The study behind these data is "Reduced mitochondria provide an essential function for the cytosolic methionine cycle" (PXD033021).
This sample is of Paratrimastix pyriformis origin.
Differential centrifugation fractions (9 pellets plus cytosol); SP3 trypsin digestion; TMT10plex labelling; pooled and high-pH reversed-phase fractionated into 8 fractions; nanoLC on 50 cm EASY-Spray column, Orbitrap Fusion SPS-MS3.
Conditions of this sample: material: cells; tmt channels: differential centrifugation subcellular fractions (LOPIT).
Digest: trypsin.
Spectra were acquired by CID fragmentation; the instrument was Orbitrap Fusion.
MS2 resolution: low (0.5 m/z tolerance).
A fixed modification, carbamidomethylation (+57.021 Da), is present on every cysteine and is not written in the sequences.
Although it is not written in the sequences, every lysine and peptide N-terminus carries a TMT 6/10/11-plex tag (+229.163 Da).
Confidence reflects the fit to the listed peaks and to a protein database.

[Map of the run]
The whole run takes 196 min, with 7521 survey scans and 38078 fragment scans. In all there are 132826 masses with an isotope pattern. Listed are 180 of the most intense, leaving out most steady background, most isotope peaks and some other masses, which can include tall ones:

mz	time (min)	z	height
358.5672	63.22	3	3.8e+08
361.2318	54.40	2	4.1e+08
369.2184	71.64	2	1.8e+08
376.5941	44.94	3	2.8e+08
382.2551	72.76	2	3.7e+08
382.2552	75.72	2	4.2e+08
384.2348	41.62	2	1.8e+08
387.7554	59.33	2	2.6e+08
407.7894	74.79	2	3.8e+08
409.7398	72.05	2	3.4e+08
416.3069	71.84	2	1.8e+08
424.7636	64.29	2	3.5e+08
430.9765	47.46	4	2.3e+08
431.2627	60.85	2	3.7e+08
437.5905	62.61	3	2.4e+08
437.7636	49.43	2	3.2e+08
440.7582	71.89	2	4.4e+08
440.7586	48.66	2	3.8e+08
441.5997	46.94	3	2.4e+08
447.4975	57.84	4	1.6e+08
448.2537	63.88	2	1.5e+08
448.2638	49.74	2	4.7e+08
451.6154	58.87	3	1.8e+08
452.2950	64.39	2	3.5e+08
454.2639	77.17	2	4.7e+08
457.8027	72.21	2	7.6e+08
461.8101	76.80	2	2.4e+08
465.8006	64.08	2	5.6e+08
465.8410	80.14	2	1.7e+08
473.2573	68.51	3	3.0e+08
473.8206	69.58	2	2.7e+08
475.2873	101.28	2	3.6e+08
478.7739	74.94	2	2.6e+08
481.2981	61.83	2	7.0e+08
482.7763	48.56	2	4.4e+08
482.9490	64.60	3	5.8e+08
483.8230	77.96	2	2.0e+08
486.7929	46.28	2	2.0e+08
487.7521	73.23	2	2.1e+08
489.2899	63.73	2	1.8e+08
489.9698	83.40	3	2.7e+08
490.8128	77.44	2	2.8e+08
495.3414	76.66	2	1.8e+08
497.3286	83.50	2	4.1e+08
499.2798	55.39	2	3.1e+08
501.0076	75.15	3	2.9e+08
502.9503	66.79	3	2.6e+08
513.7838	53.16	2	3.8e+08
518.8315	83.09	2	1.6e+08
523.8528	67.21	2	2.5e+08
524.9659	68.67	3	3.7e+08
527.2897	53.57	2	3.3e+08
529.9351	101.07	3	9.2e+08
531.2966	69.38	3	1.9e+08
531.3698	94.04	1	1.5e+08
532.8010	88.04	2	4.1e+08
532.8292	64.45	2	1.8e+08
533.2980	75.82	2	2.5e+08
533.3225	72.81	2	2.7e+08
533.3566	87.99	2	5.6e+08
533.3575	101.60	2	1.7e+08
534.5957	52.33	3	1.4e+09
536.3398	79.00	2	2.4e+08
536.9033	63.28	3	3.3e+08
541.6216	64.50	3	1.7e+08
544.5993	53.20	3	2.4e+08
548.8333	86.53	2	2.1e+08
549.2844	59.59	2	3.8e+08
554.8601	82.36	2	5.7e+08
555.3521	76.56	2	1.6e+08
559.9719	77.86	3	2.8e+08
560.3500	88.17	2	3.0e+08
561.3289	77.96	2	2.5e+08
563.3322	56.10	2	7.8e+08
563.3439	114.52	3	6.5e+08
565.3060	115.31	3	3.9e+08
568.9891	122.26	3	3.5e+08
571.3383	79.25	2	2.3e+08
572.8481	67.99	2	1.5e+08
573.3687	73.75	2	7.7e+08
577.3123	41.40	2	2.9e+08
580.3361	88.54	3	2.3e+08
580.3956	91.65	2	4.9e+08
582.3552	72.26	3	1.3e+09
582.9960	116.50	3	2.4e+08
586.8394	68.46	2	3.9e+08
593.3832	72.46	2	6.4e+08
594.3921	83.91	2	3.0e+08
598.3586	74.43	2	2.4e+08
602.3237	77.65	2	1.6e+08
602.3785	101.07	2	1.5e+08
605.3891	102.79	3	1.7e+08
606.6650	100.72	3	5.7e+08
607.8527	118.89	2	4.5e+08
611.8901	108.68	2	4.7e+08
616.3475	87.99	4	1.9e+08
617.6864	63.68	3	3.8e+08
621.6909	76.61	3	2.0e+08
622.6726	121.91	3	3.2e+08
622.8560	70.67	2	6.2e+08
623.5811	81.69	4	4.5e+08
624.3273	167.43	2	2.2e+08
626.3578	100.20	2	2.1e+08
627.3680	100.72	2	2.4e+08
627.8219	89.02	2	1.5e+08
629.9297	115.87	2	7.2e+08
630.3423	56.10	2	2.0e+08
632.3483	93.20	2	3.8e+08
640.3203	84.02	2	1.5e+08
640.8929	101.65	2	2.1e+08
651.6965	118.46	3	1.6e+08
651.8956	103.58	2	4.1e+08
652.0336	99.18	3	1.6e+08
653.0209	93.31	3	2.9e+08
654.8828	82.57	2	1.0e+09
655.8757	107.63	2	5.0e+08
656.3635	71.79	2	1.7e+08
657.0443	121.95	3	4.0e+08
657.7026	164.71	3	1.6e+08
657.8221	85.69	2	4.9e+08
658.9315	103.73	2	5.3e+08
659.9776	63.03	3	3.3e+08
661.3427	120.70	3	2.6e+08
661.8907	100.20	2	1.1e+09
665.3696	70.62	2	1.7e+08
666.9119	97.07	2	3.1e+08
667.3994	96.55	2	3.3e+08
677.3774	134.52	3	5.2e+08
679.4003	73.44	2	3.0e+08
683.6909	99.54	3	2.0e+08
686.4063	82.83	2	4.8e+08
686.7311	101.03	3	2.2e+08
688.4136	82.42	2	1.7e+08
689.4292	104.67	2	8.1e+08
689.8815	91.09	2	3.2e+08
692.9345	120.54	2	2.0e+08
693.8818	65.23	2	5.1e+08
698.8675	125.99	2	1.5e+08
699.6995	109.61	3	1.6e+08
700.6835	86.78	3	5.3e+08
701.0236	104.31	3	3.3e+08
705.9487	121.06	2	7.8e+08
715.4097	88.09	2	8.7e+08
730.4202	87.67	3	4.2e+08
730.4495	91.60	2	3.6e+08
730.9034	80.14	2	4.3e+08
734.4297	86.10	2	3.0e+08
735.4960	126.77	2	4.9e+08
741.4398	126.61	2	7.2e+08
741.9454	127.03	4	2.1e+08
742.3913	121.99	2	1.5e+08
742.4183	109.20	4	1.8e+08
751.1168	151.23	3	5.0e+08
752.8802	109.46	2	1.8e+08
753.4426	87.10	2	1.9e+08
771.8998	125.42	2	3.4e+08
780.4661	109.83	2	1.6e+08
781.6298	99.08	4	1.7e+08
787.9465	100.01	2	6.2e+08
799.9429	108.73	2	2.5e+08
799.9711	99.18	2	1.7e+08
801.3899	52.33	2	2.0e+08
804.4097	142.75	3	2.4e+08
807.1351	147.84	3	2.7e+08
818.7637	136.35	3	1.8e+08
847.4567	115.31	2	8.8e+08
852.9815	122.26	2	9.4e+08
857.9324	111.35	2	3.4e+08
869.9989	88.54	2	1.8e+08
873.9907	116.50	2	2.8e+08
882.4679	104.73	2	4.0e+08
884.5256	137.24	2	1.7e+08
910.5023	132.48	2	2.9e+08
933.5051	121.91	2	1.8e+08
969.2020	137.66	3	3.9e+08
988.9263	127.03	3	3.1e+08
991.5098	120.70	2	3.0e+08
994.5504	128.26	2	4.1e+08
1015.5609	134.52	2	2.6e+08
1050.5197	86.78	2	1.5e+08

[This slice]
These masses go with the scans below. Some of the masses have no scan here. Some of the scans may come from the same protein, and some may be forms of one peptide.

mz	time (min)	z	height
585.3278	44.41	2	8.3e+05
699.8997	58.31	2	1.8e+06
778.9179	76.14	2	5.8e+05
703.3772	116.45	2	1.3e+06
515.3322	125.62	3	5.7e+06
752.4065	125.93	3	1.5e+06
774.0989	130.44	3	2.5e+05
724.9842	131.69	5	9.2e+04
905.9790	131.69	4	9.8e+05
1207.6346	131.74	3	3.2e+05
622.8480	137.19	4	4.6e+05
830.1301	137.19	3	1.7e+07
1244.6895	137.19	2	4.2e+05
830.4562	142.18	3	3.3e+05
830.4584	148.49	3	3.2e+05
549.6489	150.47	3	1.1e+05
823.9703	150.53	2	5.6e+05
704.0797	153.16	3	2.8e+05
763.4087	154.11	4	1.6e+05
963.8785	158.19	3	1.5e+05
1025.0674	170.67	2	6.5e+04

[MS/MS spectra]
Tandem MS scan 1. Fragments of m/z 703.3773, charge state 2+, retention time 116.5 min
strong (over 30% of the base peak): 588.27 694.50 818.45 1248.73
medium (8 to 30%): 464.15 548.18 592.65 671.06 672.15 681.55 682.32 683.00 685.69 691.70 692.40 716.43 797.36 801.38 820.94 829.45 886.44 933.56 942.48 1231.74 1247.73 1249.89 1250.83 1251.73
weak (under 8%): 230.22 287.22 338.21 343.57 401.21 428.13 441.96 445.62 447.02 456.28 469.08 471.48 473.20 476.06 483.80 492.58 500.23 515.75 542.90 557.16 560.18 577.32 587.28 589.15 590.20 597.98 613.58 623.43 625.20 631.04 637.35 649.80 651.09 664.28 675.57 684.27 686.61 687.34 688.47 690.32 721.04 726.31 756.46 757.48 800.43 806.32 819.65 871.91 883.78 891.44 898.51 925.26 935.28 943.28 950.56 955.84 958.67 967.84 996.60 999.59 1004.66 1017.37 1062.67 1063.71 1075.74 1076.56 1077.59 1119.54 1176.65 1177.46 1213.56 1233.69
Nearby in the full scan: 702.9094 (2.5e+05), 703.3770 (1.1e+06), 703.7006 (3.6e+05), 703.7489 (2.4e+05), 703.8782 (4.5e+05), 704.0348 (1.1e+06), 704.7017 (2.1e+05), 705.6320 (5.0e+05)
Explained peaks: 287.22 b1, 464.15 y4, 473.20 b2, 577.32 y5, 588.27 b3, 589.15 b3 iso1, 690.32 y6, 694.50 precursor-H2O++, 716.43 b4, 800.43 y7-H2O, 801.38 y7-NH3 or a5, 818.45 y7, 819.65 y7 iso1, 829.45 b5, 933.56 y8, 942.48 b6, 999.59 b7, 1119.54 y9, 1213.56 b9-H2O, 1231.74 b9
ID: GWDQIIGTMR
How sure: very high, 99%
Source protein: peptidylprolyl isomerase (PAPYR_4750, A0ABQ8UJ32)

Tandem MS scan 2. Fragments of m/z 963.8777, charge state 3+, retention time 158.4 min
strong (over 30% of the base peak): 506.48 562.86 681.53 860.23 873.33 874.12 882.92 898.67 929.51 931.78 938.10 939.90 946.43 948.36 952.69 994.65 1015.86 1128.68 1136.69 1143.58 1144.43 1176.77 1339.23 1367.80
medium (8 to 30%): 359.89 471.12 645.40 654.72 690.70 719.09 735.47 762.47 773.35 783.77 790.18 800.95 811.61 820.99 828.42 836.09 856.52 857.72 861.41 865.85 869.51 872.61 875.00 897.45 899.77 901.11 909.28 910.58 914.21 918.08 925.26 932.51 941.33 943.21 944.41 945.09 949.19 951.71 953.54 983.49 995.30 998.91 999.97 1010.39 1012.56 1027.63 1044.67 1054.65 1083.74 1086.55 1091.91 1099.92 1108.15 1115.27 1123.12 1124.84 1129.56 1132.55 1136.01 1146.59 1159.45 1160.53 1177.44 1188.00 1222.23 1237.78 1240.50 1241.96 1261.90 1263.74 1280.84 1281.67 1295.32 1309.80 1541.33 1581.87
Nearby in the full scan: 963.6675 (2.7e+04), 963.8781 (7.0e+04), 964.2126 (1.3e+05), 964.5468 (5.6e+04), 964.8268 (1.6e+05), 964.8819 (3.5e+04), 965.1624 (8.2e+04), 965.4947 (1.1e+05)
Explained peaks: 681.53 b5, 856.52 y9-NH3, 873.33 y9, 938.10 b16++, 939.90 y19++, 944.41 y10, 1015.86 y11, 1044.67 b19++, 1124.84 b9, 1143.58 y12, 1237.78 b10 or b23++, 1280.84 y13 or a11, 1295.32 y26++, 1581.87 y16
ID: AVAPLMQALLAAETHQAAATAITGALR
How sure: very high, 99%
Source protein: Uncharacterized protein (PAPYR_129, A0ABQ8V1F9)

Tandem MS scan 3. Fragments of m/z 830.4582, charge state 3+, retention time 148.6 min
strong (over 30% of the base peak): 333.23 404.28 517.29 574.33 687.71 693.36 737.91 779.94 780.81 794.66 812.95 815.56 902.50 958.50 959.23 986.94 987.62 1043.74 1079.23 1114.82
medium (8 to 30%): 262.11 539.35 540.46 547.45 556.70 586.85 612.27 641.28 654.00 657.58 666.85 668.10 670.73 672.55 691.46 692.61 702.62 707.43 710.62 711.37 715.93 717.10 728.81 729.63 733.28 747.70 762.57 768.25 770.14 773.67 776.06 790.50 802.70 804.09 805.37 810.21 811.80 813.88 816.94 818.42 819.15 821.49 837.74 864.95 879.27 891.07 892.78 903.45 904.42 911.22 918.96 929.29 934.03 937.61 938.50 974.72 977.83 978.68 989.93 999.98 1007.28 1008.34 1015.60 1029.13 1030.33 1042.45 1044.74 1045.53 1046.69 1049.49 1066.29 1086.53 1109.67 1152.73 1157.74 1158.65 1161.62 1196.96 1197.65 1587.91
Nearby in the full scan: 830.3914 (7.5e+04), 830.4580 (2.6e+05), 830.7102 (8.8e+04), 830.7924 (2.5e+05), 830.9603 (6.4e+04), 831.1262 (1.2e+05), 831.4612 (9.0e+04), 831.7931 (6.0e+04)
Explained peaks: 262.11 y2, 333.23 y3, 404.28 y4, 517.29 y5, 574.33 y6, 666.85 b12++, 693.36 b13-H2O++, 702.62 b13++, 737.91 b14++, 790.50 b6, 794.66 b15++, 815.56 y8, 902.50 y9, 903.45 y9 iso1, 958.50 b18++, 974.72 b8, 986.94 b19++, 1015.60 y10, 1043.74 b20++, 1079.23 b21++, 1114.82 b22++, 1157.74 y12, 1587.91 b15
ID: APSAAYLAAGQ[Deamidated]TAALSQLGLAASR
How sure: high, 90%
Source protein: S1/P1 Nuclease (PAPYR_6817, A0ABQ8UEG6)

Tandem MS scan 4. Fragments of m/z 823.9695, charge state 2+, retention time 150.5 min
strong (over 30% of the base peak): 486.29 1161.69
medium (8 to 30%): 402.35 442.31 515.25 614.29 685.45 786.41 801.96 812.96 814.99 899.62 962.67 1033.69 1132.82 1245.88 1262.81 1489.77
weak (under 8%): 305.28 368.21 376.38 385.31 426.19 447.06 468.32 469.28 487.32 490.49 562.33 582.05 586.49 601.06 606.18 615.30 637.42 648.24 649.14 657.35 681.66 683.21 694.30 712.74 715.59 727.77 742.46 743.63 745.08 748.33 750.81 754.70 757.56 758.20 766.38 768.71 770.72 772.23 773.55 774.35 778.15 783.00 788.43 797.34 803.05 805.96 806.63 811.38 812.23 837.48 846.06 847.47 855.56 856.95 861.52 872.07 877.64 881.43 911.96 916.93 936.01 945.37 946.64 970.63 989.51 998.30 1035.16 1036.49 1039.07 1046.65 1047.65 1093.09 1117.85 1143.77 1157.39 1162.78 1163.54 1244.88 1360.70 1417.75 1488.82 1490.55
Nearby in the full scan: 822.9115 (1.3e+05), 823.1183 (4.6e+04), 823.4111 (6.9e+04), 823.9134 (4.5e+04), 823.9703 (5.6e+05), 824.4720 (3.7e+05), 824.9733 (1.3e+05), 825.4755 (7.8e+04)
Explained peaks: 368.21 y3-NH3, 385.31 y3, 402.35 b2, 468.32 y4-H2O, 469.28 y4-NH3, 486.29 y4, 515.25 b3, 586.49 a4, 614.29 b4, 615.30 b4 iso1, 685.45 b5, 748.33 y6, 786.41 b6, 814.99 precursor-H2O++, 899.62 b7, 962.67 y8, 1033.69 y9, 1046.65 b8, 1047.65 b8 iso1, 1132.82 y10, 1143.77 b9-H2O, 1161.69 b9, 1162.78 b9 iso1, 1245.88 y11, 1262.81 b10
ID: GDLVATLFDTPLR
How sure: very high, 99%
Source protein: Calponin-homology (CH) domain-containing protein (PAPYR_3192, A0ABQ8UUY8)

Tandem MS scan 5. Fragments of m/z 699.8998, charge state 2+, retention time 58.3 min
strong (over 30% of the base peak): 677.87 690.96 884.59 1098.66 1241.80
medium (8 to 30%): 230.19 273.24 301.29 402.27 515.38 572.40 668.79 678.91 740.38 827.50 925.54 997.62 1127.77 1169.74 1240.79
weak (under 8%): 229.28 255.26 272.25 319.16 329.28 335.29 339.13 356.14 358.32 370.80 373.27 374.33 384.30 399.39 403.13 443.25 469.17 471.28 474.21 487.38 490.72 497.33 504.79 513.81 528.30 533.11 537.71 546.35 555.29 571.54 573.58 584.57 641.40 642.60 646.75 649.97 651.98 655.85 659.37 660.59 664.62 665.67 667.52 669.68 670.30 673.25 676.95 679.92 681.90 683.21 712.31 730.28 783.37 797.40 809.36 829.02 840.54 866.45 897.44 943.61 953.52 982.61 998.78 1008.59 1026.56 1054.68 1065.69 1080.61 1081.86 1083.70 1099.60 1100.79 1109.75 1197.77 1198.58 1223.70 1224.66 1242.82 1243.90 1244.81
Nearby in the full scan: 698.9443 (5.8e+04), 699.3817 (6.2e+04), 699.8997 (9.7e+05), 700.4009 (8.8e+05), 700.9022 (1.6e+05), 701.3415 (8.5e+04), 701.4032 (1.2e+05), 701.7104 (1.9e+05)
Explained peaks: 255.26 y2-NH3, 272.25 y2, 273.24 a1, 301.29 b1, 373.27 y3, 374.33 a2, 384.30 b2-H2O, 402.27 b2, 403.13 b2 iso1, 474.21 y4, 487.38 a3, 497.33 b3-H2O, 515.38 b3, 572.40 b4, 573.58 b4 iso1, 659.37 y6, 690.96 precursor-H2O++, 740.38 b6, 797.40 b7, 827.50 y8, 884.59 y9, 925.54 b8, 997.62 y10, 998.78 y10 iso1, 1026.56 b9, 1098.66 y11, 1099.60 y11 iso1, 1109.75 b10-H2O, 1127.77 b10
ID: ATLGPAGQTTPR
How sure: very high, 99%
Source protein: Calponin-homology (CH) domain-containing protein (PAPYR_3192, A0ABQ8UUY8)

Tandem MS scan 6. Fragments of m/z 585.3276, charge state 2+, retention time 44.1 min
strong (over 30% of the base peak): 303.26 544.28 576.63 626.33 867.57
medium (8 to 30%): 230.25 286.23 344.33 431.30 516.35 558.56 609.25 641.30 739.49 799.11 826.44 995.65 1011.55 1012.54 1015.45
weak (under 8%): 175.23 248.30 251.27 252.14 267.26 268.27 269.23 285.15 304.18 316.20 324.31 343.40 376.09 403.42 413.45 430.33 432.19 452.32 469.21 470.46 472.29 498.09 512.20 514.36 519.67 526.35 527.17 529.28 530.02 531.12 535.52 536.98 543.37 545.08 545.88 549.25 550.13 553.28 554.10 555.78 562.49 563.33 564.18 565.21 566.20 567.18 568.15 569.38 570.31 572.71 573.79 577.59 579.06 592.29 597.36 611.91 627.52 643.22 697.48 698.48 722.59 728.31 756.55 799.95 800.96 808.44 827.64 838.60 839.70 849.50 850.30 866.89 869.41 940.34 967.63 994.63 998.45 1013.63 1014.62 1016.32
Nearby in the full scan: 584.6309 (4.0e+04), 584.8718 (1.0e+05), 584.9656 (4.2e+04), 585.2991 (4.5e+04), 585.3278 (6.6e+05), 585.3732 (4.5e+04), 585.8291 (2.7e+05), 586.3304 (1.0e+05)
Explained peaks: 175.23 y1, 286.23 y2-NH3, 303.26 y2, 316.20 a1, 344.33 b1, 403.42 a2, 431.30 b2, 516.35 a3, 526.35 b3-H2O, 527.17 b3-H2O iso1, 529.28 y4, 544.28 b3, 576.63 precursor-H2O++, 609.25 y5-NH3, 626.33 y5, 627.52 y5 iso1, 641.30 b4, 739.49 y6, 826.44 y7, 867.57 b6, 995.65 b7
ID: NSLPPEQR
How sure: very high, 99%
Source protein: S1/P1 Nuclease (PAPYR_6817, A0ABQ8UEG6)

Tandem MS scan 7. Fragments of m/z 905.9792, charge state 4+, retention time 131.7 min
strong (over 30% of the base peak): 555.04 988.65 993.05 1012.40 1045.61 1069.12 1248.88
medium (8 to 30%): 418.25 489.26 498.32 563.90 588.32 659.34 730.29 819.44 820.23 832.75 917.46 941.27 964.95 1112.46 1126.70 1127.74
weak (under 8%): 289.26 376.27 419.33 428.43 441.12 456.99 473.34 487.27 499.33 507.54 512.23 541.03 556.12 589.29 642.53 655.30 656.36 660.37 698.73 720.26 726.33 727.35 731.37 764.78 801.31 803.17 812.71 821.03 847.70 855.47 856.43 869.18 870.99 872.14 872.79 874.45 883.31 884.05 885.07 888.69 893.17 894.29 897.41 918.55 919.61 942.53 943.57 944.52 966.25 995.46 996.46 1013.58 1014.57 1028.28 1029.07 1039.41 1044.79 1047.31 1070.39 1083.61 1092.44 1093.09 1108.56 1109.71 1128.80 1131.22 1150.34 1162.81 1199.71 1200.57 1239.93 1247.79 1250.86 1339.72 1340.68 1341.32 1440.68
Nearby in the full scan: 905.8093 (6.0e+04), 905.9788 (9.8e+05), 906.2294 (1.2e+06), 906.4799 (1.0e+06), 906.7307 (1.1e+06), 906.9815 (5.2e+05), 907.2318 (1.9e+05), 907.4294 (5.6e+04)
Explained peaks: 289.26 y3, 418.25 y4, 419.33 y4 iso1, 487.27 b3, 489.26 y5, 563.90 b10++, 588.32 y6, 589.29 y6 iso1, 659.34 y7, 660.37 y7 iso1, 730.29 y8, 819.44 b16++, 832.75 y27+++, 943.57 y11, 944.52 y11 iso1, 964.95 b19++, 1045.61 y34+++, 1069.12 b21++, 1126.70 b10, 1247.79 b24++
ID: ASVPAAEGTIPGSAQAPPPAHEIDAIAAAAAVAEGGR
How sure: very high, 99%
Source protein: Calponin-homology (CH) domain-containing protein (PAPYR_3192, A0ABQ8UUY8)

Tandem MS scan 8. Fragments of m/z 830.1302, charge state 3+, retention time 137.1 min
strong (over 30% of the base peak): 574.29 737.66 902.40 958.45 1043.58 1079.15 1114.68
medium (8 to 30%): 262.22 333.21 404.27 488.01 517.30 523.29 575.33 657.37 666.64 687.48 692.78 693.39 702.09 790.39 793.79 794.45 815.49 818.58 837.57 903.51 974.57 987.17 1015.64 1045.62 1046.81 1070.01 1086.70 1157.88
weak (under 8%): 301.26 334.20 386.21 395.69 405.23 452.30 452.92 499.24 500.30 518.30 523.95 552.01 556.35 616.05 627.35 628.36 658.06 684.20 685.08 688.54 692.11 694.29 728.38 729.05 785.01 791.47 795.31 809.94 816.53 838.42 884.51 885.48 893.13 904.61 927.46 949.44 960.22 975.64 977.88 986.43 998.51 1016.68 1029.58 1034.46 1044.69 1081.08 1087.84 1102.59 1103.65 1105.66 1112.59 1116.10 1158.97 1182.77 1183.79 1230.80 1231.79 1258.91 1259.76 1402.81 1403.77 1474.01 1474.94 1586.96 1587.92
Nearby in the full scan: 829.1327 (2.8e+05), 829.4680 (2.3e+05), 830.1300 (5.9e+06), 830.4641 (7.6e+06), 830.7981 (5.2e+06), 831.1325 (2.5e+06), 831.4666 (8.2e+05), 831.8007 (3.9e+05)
Compared with scan 3, this peptide measures about 0.98 Da lighter. Recurring here: that scan's y2, y3, y4, y5, y6, y8, y9 and y10.
Explained peaks: 262.22 y2, 301.26 b1, 333.21 y3, 404.27 y4, 405.23 y4 iso1, 488.01 b8++, 517.30 y5, 518.30 y5 iso1, 523.29 b9++, 574.29 y6, 575.33 y6 iso1, 627.35 b5, 628.36 b5 iso1, 657.37 b12-H2O++, 666.64 b12++, 687.48 y7, 688.54 y7 iso1, 702.09 b13++, 728.38 b14-H2O++, 737.66 b14++, 790.39 b6, 791.47 b6 iso1, 793.79 y17++ or b15++, 815.49 y8, 816.53 y8 iso1, 837.57 b16++, 884.51 y9-H2O, 902.40 y9, 958.45 b18++, 974.57 b8, 975.64 b8 iso1, 1015.64 y10, 1016.68 y10 iso1, 1043.58 b20++, 1045.62 b9, 1046.81 b9 iso1, 1086.70 y11, 1087.84 y11 iso1, 1102.59 b10, 1103.65 b10 iso1, 1157.88 b23++, 1230.80 b11, 1231.79 b11 iso1, 1402.81 b13, 1403.77 b13 iso1, 1586.96 b15, 1587.92 b15 iso1
ID: APSAAYLAAGQTAALSQLGLAASR
How sure: very high, 99%
Source protein: S1/P1 Nuclease (PAPYR_6817, A0ABQ8UEG6)

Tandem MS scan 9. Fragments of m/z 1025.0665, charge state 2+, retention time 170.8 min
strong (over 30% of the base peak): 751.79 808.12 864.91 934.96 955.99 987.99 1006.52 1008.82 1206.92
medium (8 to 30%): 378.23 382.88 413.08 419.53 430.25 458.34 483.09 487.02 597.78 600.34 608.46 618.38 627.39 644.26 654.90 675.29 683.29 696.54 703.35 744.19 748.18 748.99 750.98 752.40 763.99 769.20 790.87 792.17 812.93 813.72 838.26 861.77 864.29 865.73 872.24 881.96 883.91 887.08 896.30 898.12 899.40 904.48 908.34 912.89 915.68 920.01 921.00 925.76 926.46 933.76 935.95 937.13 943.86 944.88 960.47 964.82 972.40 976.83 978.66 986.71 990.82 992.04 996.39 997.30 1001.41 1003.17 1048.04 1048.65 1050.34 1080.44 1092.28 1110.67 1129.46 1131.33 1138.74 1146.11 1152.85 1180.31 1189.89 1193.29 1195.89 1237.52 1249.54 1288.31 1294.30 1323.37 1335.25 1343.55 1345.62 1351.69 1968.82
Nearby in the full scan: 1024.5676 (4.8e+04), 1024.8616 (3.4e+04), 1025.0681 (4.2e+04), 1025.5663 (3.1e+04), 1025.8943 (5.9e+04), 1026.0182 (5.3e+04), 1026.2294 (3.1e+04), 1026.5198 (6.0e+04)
Explained peaks: -
ID: no peptide assigned

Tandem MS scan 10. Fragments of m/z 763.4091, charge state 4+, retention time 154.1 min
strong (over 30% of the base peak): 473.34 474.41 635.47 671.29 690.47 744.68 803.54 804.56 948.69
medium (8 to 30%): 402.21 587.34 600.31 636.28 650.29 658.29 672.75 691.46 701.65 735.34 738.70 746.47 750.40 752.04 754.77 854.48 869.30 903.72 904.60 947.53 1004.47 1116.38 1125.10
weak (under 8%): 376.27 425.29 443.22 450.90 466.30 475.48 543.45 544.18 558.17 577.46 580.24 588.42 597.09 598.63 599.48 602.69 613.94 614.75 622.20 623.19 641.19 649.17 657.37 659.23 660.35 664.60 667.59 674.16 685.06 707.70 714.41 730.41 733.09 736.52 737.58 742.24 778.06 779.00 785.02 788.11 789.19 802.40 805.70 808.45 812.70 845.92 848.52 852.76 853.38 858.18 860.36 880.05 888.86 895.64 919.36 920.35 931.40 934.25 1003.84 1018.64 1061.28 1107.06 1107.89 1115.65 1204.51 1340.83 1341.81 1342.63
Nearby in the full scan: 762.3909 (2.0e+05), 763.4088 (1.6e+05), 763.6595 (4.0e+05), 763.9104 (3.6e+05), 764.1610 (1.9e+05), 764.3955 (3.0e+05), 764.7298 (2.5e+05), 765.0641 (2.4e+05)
Explained peaks: 376.27 y1, 402.21 y5++ or b5++, 473.34 y2, 577.46 b3, 587.34 y3, 690.47 b4, 691.46 b4 iso1, 701.65 y4, 738.70 b11++, 802.40 y5, 803.54 b5, 804.56 b5 iso1, 869.30 b13++, 903.72 y14++, 931.40 y6, 1004.47 b16++, 1018.64 y16++, 1115.65 y8
ID: SFLIIPDTETENFAQAIETNNPK
How sure: very high, 99%
Source protein: Uncharacterized protein (PAPYR_5774, A0ABQ8UM50)

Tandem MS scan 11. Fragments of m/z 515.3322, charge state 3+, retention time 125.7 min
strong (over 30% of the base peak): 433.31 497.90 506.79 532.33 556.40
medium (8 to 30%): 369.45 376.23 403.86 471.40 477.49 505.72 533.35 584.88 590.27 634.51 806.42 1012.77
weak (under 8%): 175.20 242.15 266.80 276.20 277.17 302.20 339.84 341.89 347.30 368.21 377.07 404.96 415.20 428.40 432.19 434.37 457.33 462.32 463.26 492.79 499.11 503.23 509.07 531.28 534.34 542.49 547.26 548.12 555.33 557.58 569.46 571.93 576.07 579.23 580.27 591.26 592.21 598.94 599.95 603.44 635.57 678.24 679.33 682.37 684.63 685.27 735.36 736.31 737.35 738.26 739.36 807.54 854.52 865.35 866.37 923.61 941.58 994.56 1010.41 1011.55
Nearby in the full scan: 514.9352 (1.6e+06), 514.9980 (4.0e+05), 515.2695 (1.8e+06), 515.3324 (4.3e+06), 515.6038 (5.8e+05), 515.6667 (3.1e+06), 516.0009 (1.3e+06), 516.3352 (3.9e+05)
Explained peaks: 266.80 y3++, 376.23 y1, 377.07 y1 iso1, 433.31 y2, 434.37 y2 iso1, 471.40 b7++, 497.90 b8-H2O++, 506.79 b8++, 532.33 y3, 533.35 y3 iso1, 556.40 b9++, 569.46 b3, 584.88 b10++, 603.44 y4, 682.37 b4, 854.52 b6, 923.61 b7-H2O, 1012.77 b8
ID: IILLGDSAVGK
How sure: low, 45%
Close rivals: LLLIGDSAVGK [low, 45%]; LVLLGESAVGK [very low, 5%]
Source protein: Ras-related protein Rab-1A (PAPYR_3718, A0ABQ8UNY9)

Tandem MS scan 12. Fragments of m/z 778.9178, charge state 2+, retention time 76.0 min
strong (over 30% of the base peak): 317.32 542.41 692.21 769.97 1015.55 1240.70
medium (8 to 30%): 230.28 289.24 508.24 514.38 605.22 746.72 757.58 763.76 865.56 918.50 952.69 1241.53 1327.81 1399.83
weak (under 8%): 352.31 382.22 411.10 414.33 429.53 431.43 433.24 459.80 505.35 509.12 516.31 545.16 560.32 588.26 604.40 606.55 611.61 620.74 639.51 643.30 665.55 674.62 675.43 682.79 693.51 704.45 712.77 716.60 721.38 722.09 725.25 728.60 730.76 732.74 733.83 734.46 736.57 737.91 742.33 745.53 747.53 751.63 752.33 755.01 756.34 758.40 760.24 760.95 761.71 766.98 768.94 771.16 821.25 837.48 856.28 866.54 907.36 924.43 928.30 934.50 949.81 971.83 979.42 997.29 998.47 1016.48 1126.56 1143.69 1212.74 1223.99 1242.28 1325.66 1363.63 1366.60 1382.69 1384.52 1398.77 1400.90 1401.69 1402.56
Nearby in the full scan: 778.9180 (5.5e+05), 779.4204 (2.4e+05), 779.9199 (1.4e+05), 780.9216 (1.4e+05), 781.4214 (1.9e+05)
Explained peaks: 289.24 a1, 317.32 b1, 414.33 b2, 508.24 y4, 509.12 y4 iso1, 514.38 a3, 542.41 b3, 605.22 y5, 639.51 b4, 692.21 y6, 736.57 b5, 769.97 precursor-H2O++, 865.56 b6, 866.54 b6 iso1, 918.50 y8, 934.50 b7-H2O, 952.69 b7, 1015.55 y9, 1016.48 y9 iso1, 1126.56 y10-NH3, 1143.69 y10, 1212.74 b9, 1240.70 y11, 1241.53 y11 iso1, 1325.66 b10, 1382.69 b11
ID: SPQPPESPYLGR
How sure: very high, 99%
Source protein: Calponin-homology (CH) domain-containing protein (PAPYR_3192, A0ABQ8UUY8)

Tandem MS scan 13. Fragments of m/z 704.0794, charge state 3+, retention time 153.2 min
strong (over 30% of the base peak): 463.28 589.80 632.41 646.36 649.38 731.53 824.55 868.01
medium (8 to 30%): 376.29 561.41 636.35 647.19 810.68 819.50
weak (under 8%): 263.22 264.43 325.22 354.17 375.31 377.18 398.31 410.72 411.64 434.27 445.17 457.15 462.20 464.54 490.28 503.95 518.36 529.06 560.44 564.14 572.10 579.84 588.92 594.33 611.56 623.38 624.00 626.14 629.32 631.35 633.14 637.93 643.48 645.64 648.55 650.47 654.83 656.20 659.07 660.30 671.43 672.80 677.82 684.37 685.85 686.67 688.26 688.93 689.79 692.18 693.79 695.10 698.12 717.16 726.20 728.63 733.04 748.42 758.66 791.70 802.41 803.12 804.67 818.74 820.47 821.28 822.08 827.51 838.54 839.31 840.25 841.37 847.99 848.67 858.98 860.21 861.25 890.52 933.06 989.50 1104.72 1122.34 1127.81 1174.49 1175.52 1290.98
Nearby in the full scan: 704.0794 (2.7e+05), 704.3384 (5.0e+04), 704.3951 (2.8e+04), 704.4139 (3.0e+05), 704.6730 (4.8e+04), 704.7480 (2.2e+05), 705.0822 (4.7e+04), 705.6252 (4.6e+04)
Explained peaks: 376.29 y1, 377.18 y1 iso1, 463.28 y2, 503.95 b6++, 561.41 b7++, 589.80 b8++, 594.33 b3, 649.38 y3, 650.47 y3 iso1, 731.53 b11++, 819.50 y5, 824.55 b12++, 858.98 b13-H2O++, 868.01 b13++, 1104.72 y8
ID: NLHLLWDGLLGWSK
How sure: very high, 99%
Source protein: S1/P1 Nuclease (PAPYR_6817, A0ABQ8UEG6)

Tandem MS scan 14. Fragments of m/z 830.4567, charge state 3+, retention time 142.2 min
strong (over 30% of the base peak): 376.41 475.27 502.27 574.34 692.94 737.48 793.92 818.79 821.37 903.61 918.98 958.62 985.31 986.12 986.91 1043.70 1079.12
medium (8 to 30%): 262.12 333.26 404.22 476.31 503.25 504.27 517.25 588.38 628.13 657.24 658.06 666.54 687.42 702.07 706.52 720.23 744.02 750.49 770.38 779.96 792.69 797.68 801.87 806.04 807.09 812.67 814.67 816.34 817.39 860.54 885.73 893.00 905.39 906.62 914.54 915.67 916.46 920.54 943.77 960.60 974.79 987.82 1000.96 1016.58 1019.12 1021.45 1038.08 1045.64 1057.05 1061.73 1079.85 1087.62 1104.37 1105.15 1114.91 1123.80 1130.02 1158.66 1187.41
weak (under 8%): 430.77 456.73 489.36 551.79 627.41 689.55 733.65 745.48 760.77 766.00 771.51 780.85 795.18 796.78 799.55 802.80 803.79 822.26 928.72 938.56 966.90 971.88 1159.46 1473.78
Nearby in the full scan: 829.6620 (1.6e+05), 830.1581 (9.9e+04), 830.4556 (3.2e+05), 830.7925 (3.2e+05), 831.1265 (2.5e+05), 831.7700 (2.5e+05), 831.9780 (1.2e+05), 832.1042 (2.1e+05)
Same precursor as scan 3, but 6 min earlier. A modification may sit on another residue here, which would move the fragments between the two sites. Recurring here: scan 3's b20++, b21++, b22++, y2, y3, y4, y5 and y6.
Explained peaks: 262.12 y2, 333.26 y3, 404.22 y4, 517.25 y5, 574.34 y6, 627.41 b5, 666.54 b12++, 687.42 y7, 692.94 b13-H2O++, 702.07 b13++, 737.48 b14++, 793.92 y17++ or b15++, 799.55 y8-NH3, 816.34 y8, 893.00 b17-H2O++, 903.61 y9 or b7, 958.62 b18++, 974.79 b8, 1016.58 y10, 1043.70 b20++, 1045.64 b9, 1079.12 b21++, 1087.62 y11, 1114.91 b22++, 1158.66 y12, 1473.78 b14
ID: APSAAYLAAGQTAALSQ[Deamidated]LGLAASR
How sure: very high, 98%
Source protein: S1/P1 Nuclease (PAPYR_6817, A0ABQ8UEG6)

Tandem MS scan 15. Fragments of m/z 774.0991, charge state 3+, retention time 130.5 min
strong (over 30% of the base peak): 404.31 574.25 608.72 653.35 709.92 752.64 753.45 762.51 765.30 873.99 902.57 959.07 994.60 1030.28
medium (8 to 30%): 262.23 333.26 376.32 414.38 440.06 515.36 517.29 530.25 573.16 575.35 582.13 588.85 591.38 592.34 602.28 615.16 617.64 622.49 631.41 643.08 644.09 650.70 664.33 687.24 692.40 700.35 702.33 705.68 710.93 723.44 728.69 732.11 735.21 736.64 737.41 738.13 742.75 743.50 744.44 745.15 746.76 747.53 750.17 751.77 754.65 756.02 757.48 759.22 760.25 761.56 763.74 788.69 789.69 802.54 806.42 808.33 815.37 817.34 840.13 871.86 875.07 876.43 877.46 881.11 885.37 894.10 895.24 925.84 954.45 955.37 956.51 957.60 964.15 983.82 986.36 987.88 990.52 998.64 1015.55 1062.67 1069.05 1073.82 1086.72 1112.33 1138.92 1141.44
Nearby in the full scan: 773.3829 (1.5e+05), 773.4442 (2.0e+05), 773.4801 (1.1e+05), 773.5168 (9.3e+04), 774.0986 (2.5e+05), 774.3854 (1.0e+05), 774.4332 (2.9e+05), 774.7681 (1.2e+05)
Relative to scan 8, the neutral mass is about 168.09 Da lighter. Recurring here: scan 8's y2, y3, y4, y5, y6, y8, y10 and y11. Shifted by that mass, divided by the ion's charge: that scan's b8 to 806.42 (b6 here), b9 to 877.46 (b7 here), b11 to 1062.67 (b9 here), b14++ to 653.35 (b12++ here), b18++ to 873.99 (b16++ here).
Explained peaks: 262.23 y2, 333.26 y3, 404.31 y4, 517.29 y5, 574.25 y6, 575.35 y6 iso1, 608.72 b11-H2O++, 653.35 b12++, 709.92 b13++, 806.42 b6, 815.37 y8, 873.99 b16++, 877.46 b7, 902.57 y9 or b17++, 959.07 b18++, 994.60 b19++, 1015.55 y10, 1030.28 b20++, 1062.67 b9, 1073.82 b21++, 1086.72 y11
ID: SAAYLAAGQTAALSQLGLAASR
How sure: very high, 99%
Source protein: S1/P1 Nuclease (PAPYR_6817, A0ABQ8UEG6)

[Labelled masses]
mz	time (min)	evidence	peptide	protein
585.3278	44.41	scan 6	NSLPPEQR	S1/P1 Nuclease (A0ABQ8UEG6)
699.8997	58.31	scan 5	ATLGPAGQTTPR	Calponin-homology (CH) domain-containing protein (A0ABQ8UUY8)
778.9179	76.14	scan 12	SPQPPESPYLGR	Calponin-homology (CH) domain-containing protein (A0ABQ8UUY8)
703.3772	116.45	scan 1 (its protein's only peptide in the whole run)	GWDQIIGTMR	peptidylprolyl isomerase (A0ABQ8UJ32) (rests on one peptide)
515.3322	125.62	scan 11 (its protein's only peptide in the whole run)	IILLGDSAVGK (I or L uncertain)	Ras-related protein Rab-1A (A0ABQ8UNY9) (rests on one peptide)
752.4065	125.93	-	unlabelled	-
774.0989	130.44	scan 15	SAAYLAAGQTAALSQLGLAASR	S1/P1 Nuclease (A0ABQ8UEG6)
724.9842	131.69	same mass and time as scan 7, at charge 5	ASVPAAEGTIPGSAQAPPPAHEIDAIAAAAAVAEGGR	Calponin-homology (CH) domain-containing protein (A0ABQ8UUY8)
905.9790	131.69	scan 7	ASVPAAEGTIPGSAQAPPPAHEIDAIAAAAAVAEGGR	Calponin-homology (CH) domain-containing protein (A0ABQ8UUY8)
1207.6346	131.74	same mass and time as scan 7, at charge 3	ASVPAAEGTIPGSAQAPPPAHEIDAIAAAAAVAEGGR	Calponin-homology (CH) domain-containing protein (A0ABQ8UUY8)
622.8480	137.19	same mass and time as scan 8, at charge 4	APSAAYLAAGQTAALSQLGLAASR	S1/P1 Nuclease (A0ABQ8UEG6)
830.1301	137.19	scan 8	APSAAYLAAGQTAALSQLGLAASR	S1/P1 Nuclease (A0ABQ8UEG6)
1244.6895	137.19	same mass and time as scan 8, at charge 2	APSAAYLAAGQTAALSQLGLAASR	S1/P1 Nuclease (A0ABQ8UEG6)
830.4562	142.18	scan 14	APSAAYLAAGQTAALSQ[Deamidated]LGLAASR	S1/P1 Nuclease (A0ABQ8UEG6)
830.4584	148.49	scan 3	APSAAYLAAGQ[Deamidated]TAALSQLGLAASR	S1/P1 Nuclease (A0ABQ8UEG6)
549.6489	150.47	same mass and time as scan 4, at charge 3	GDLVATLFDTPLR	Calponin-homology (CH) domain-containing protein (A0ABQ8UUY8)
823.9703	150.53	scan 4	GDLVATLFDTPLR	Calponin-homology (CH) domain-containing protein (A0ABQ8UUY8)
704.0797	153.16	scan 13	NLHLLWDGLLGWSK	S1/P1 Nuclease (A0ABQ8UEG6)
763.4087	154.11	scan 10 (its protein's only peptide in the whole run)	SFLIIPDTETENFAQAIETNNPK	Uncharacterized protein (A0ABQ8UM50) (rests on one peptide)
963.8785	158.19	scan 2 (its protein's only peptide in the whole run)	AVAPLMQALLAAETHQAAATAITGALR	Uncharacterized protein (A0ABQ8V1F9) (rests on one peptide)
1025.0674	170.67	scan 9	unlabelled	-

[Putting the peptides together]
- Scans 3, 6, 8, 13, 14 and 15: 4 peptides of S1/P1 Nuclease (PAPYR_6817, A0ABQ8UEG6). These scans cover residues 33-40, 182-195 and 264-287 of its 387 residues.
- Scans 4, 5, 7 and 12: 4 peptides of Calponin-homology (CH) domain-containing protein (PAPYR_3192, A0ABQ8UUY8). These scans cover residues 436-472, 518-530, 848-859 and 1376-1387 of its 1392 residues.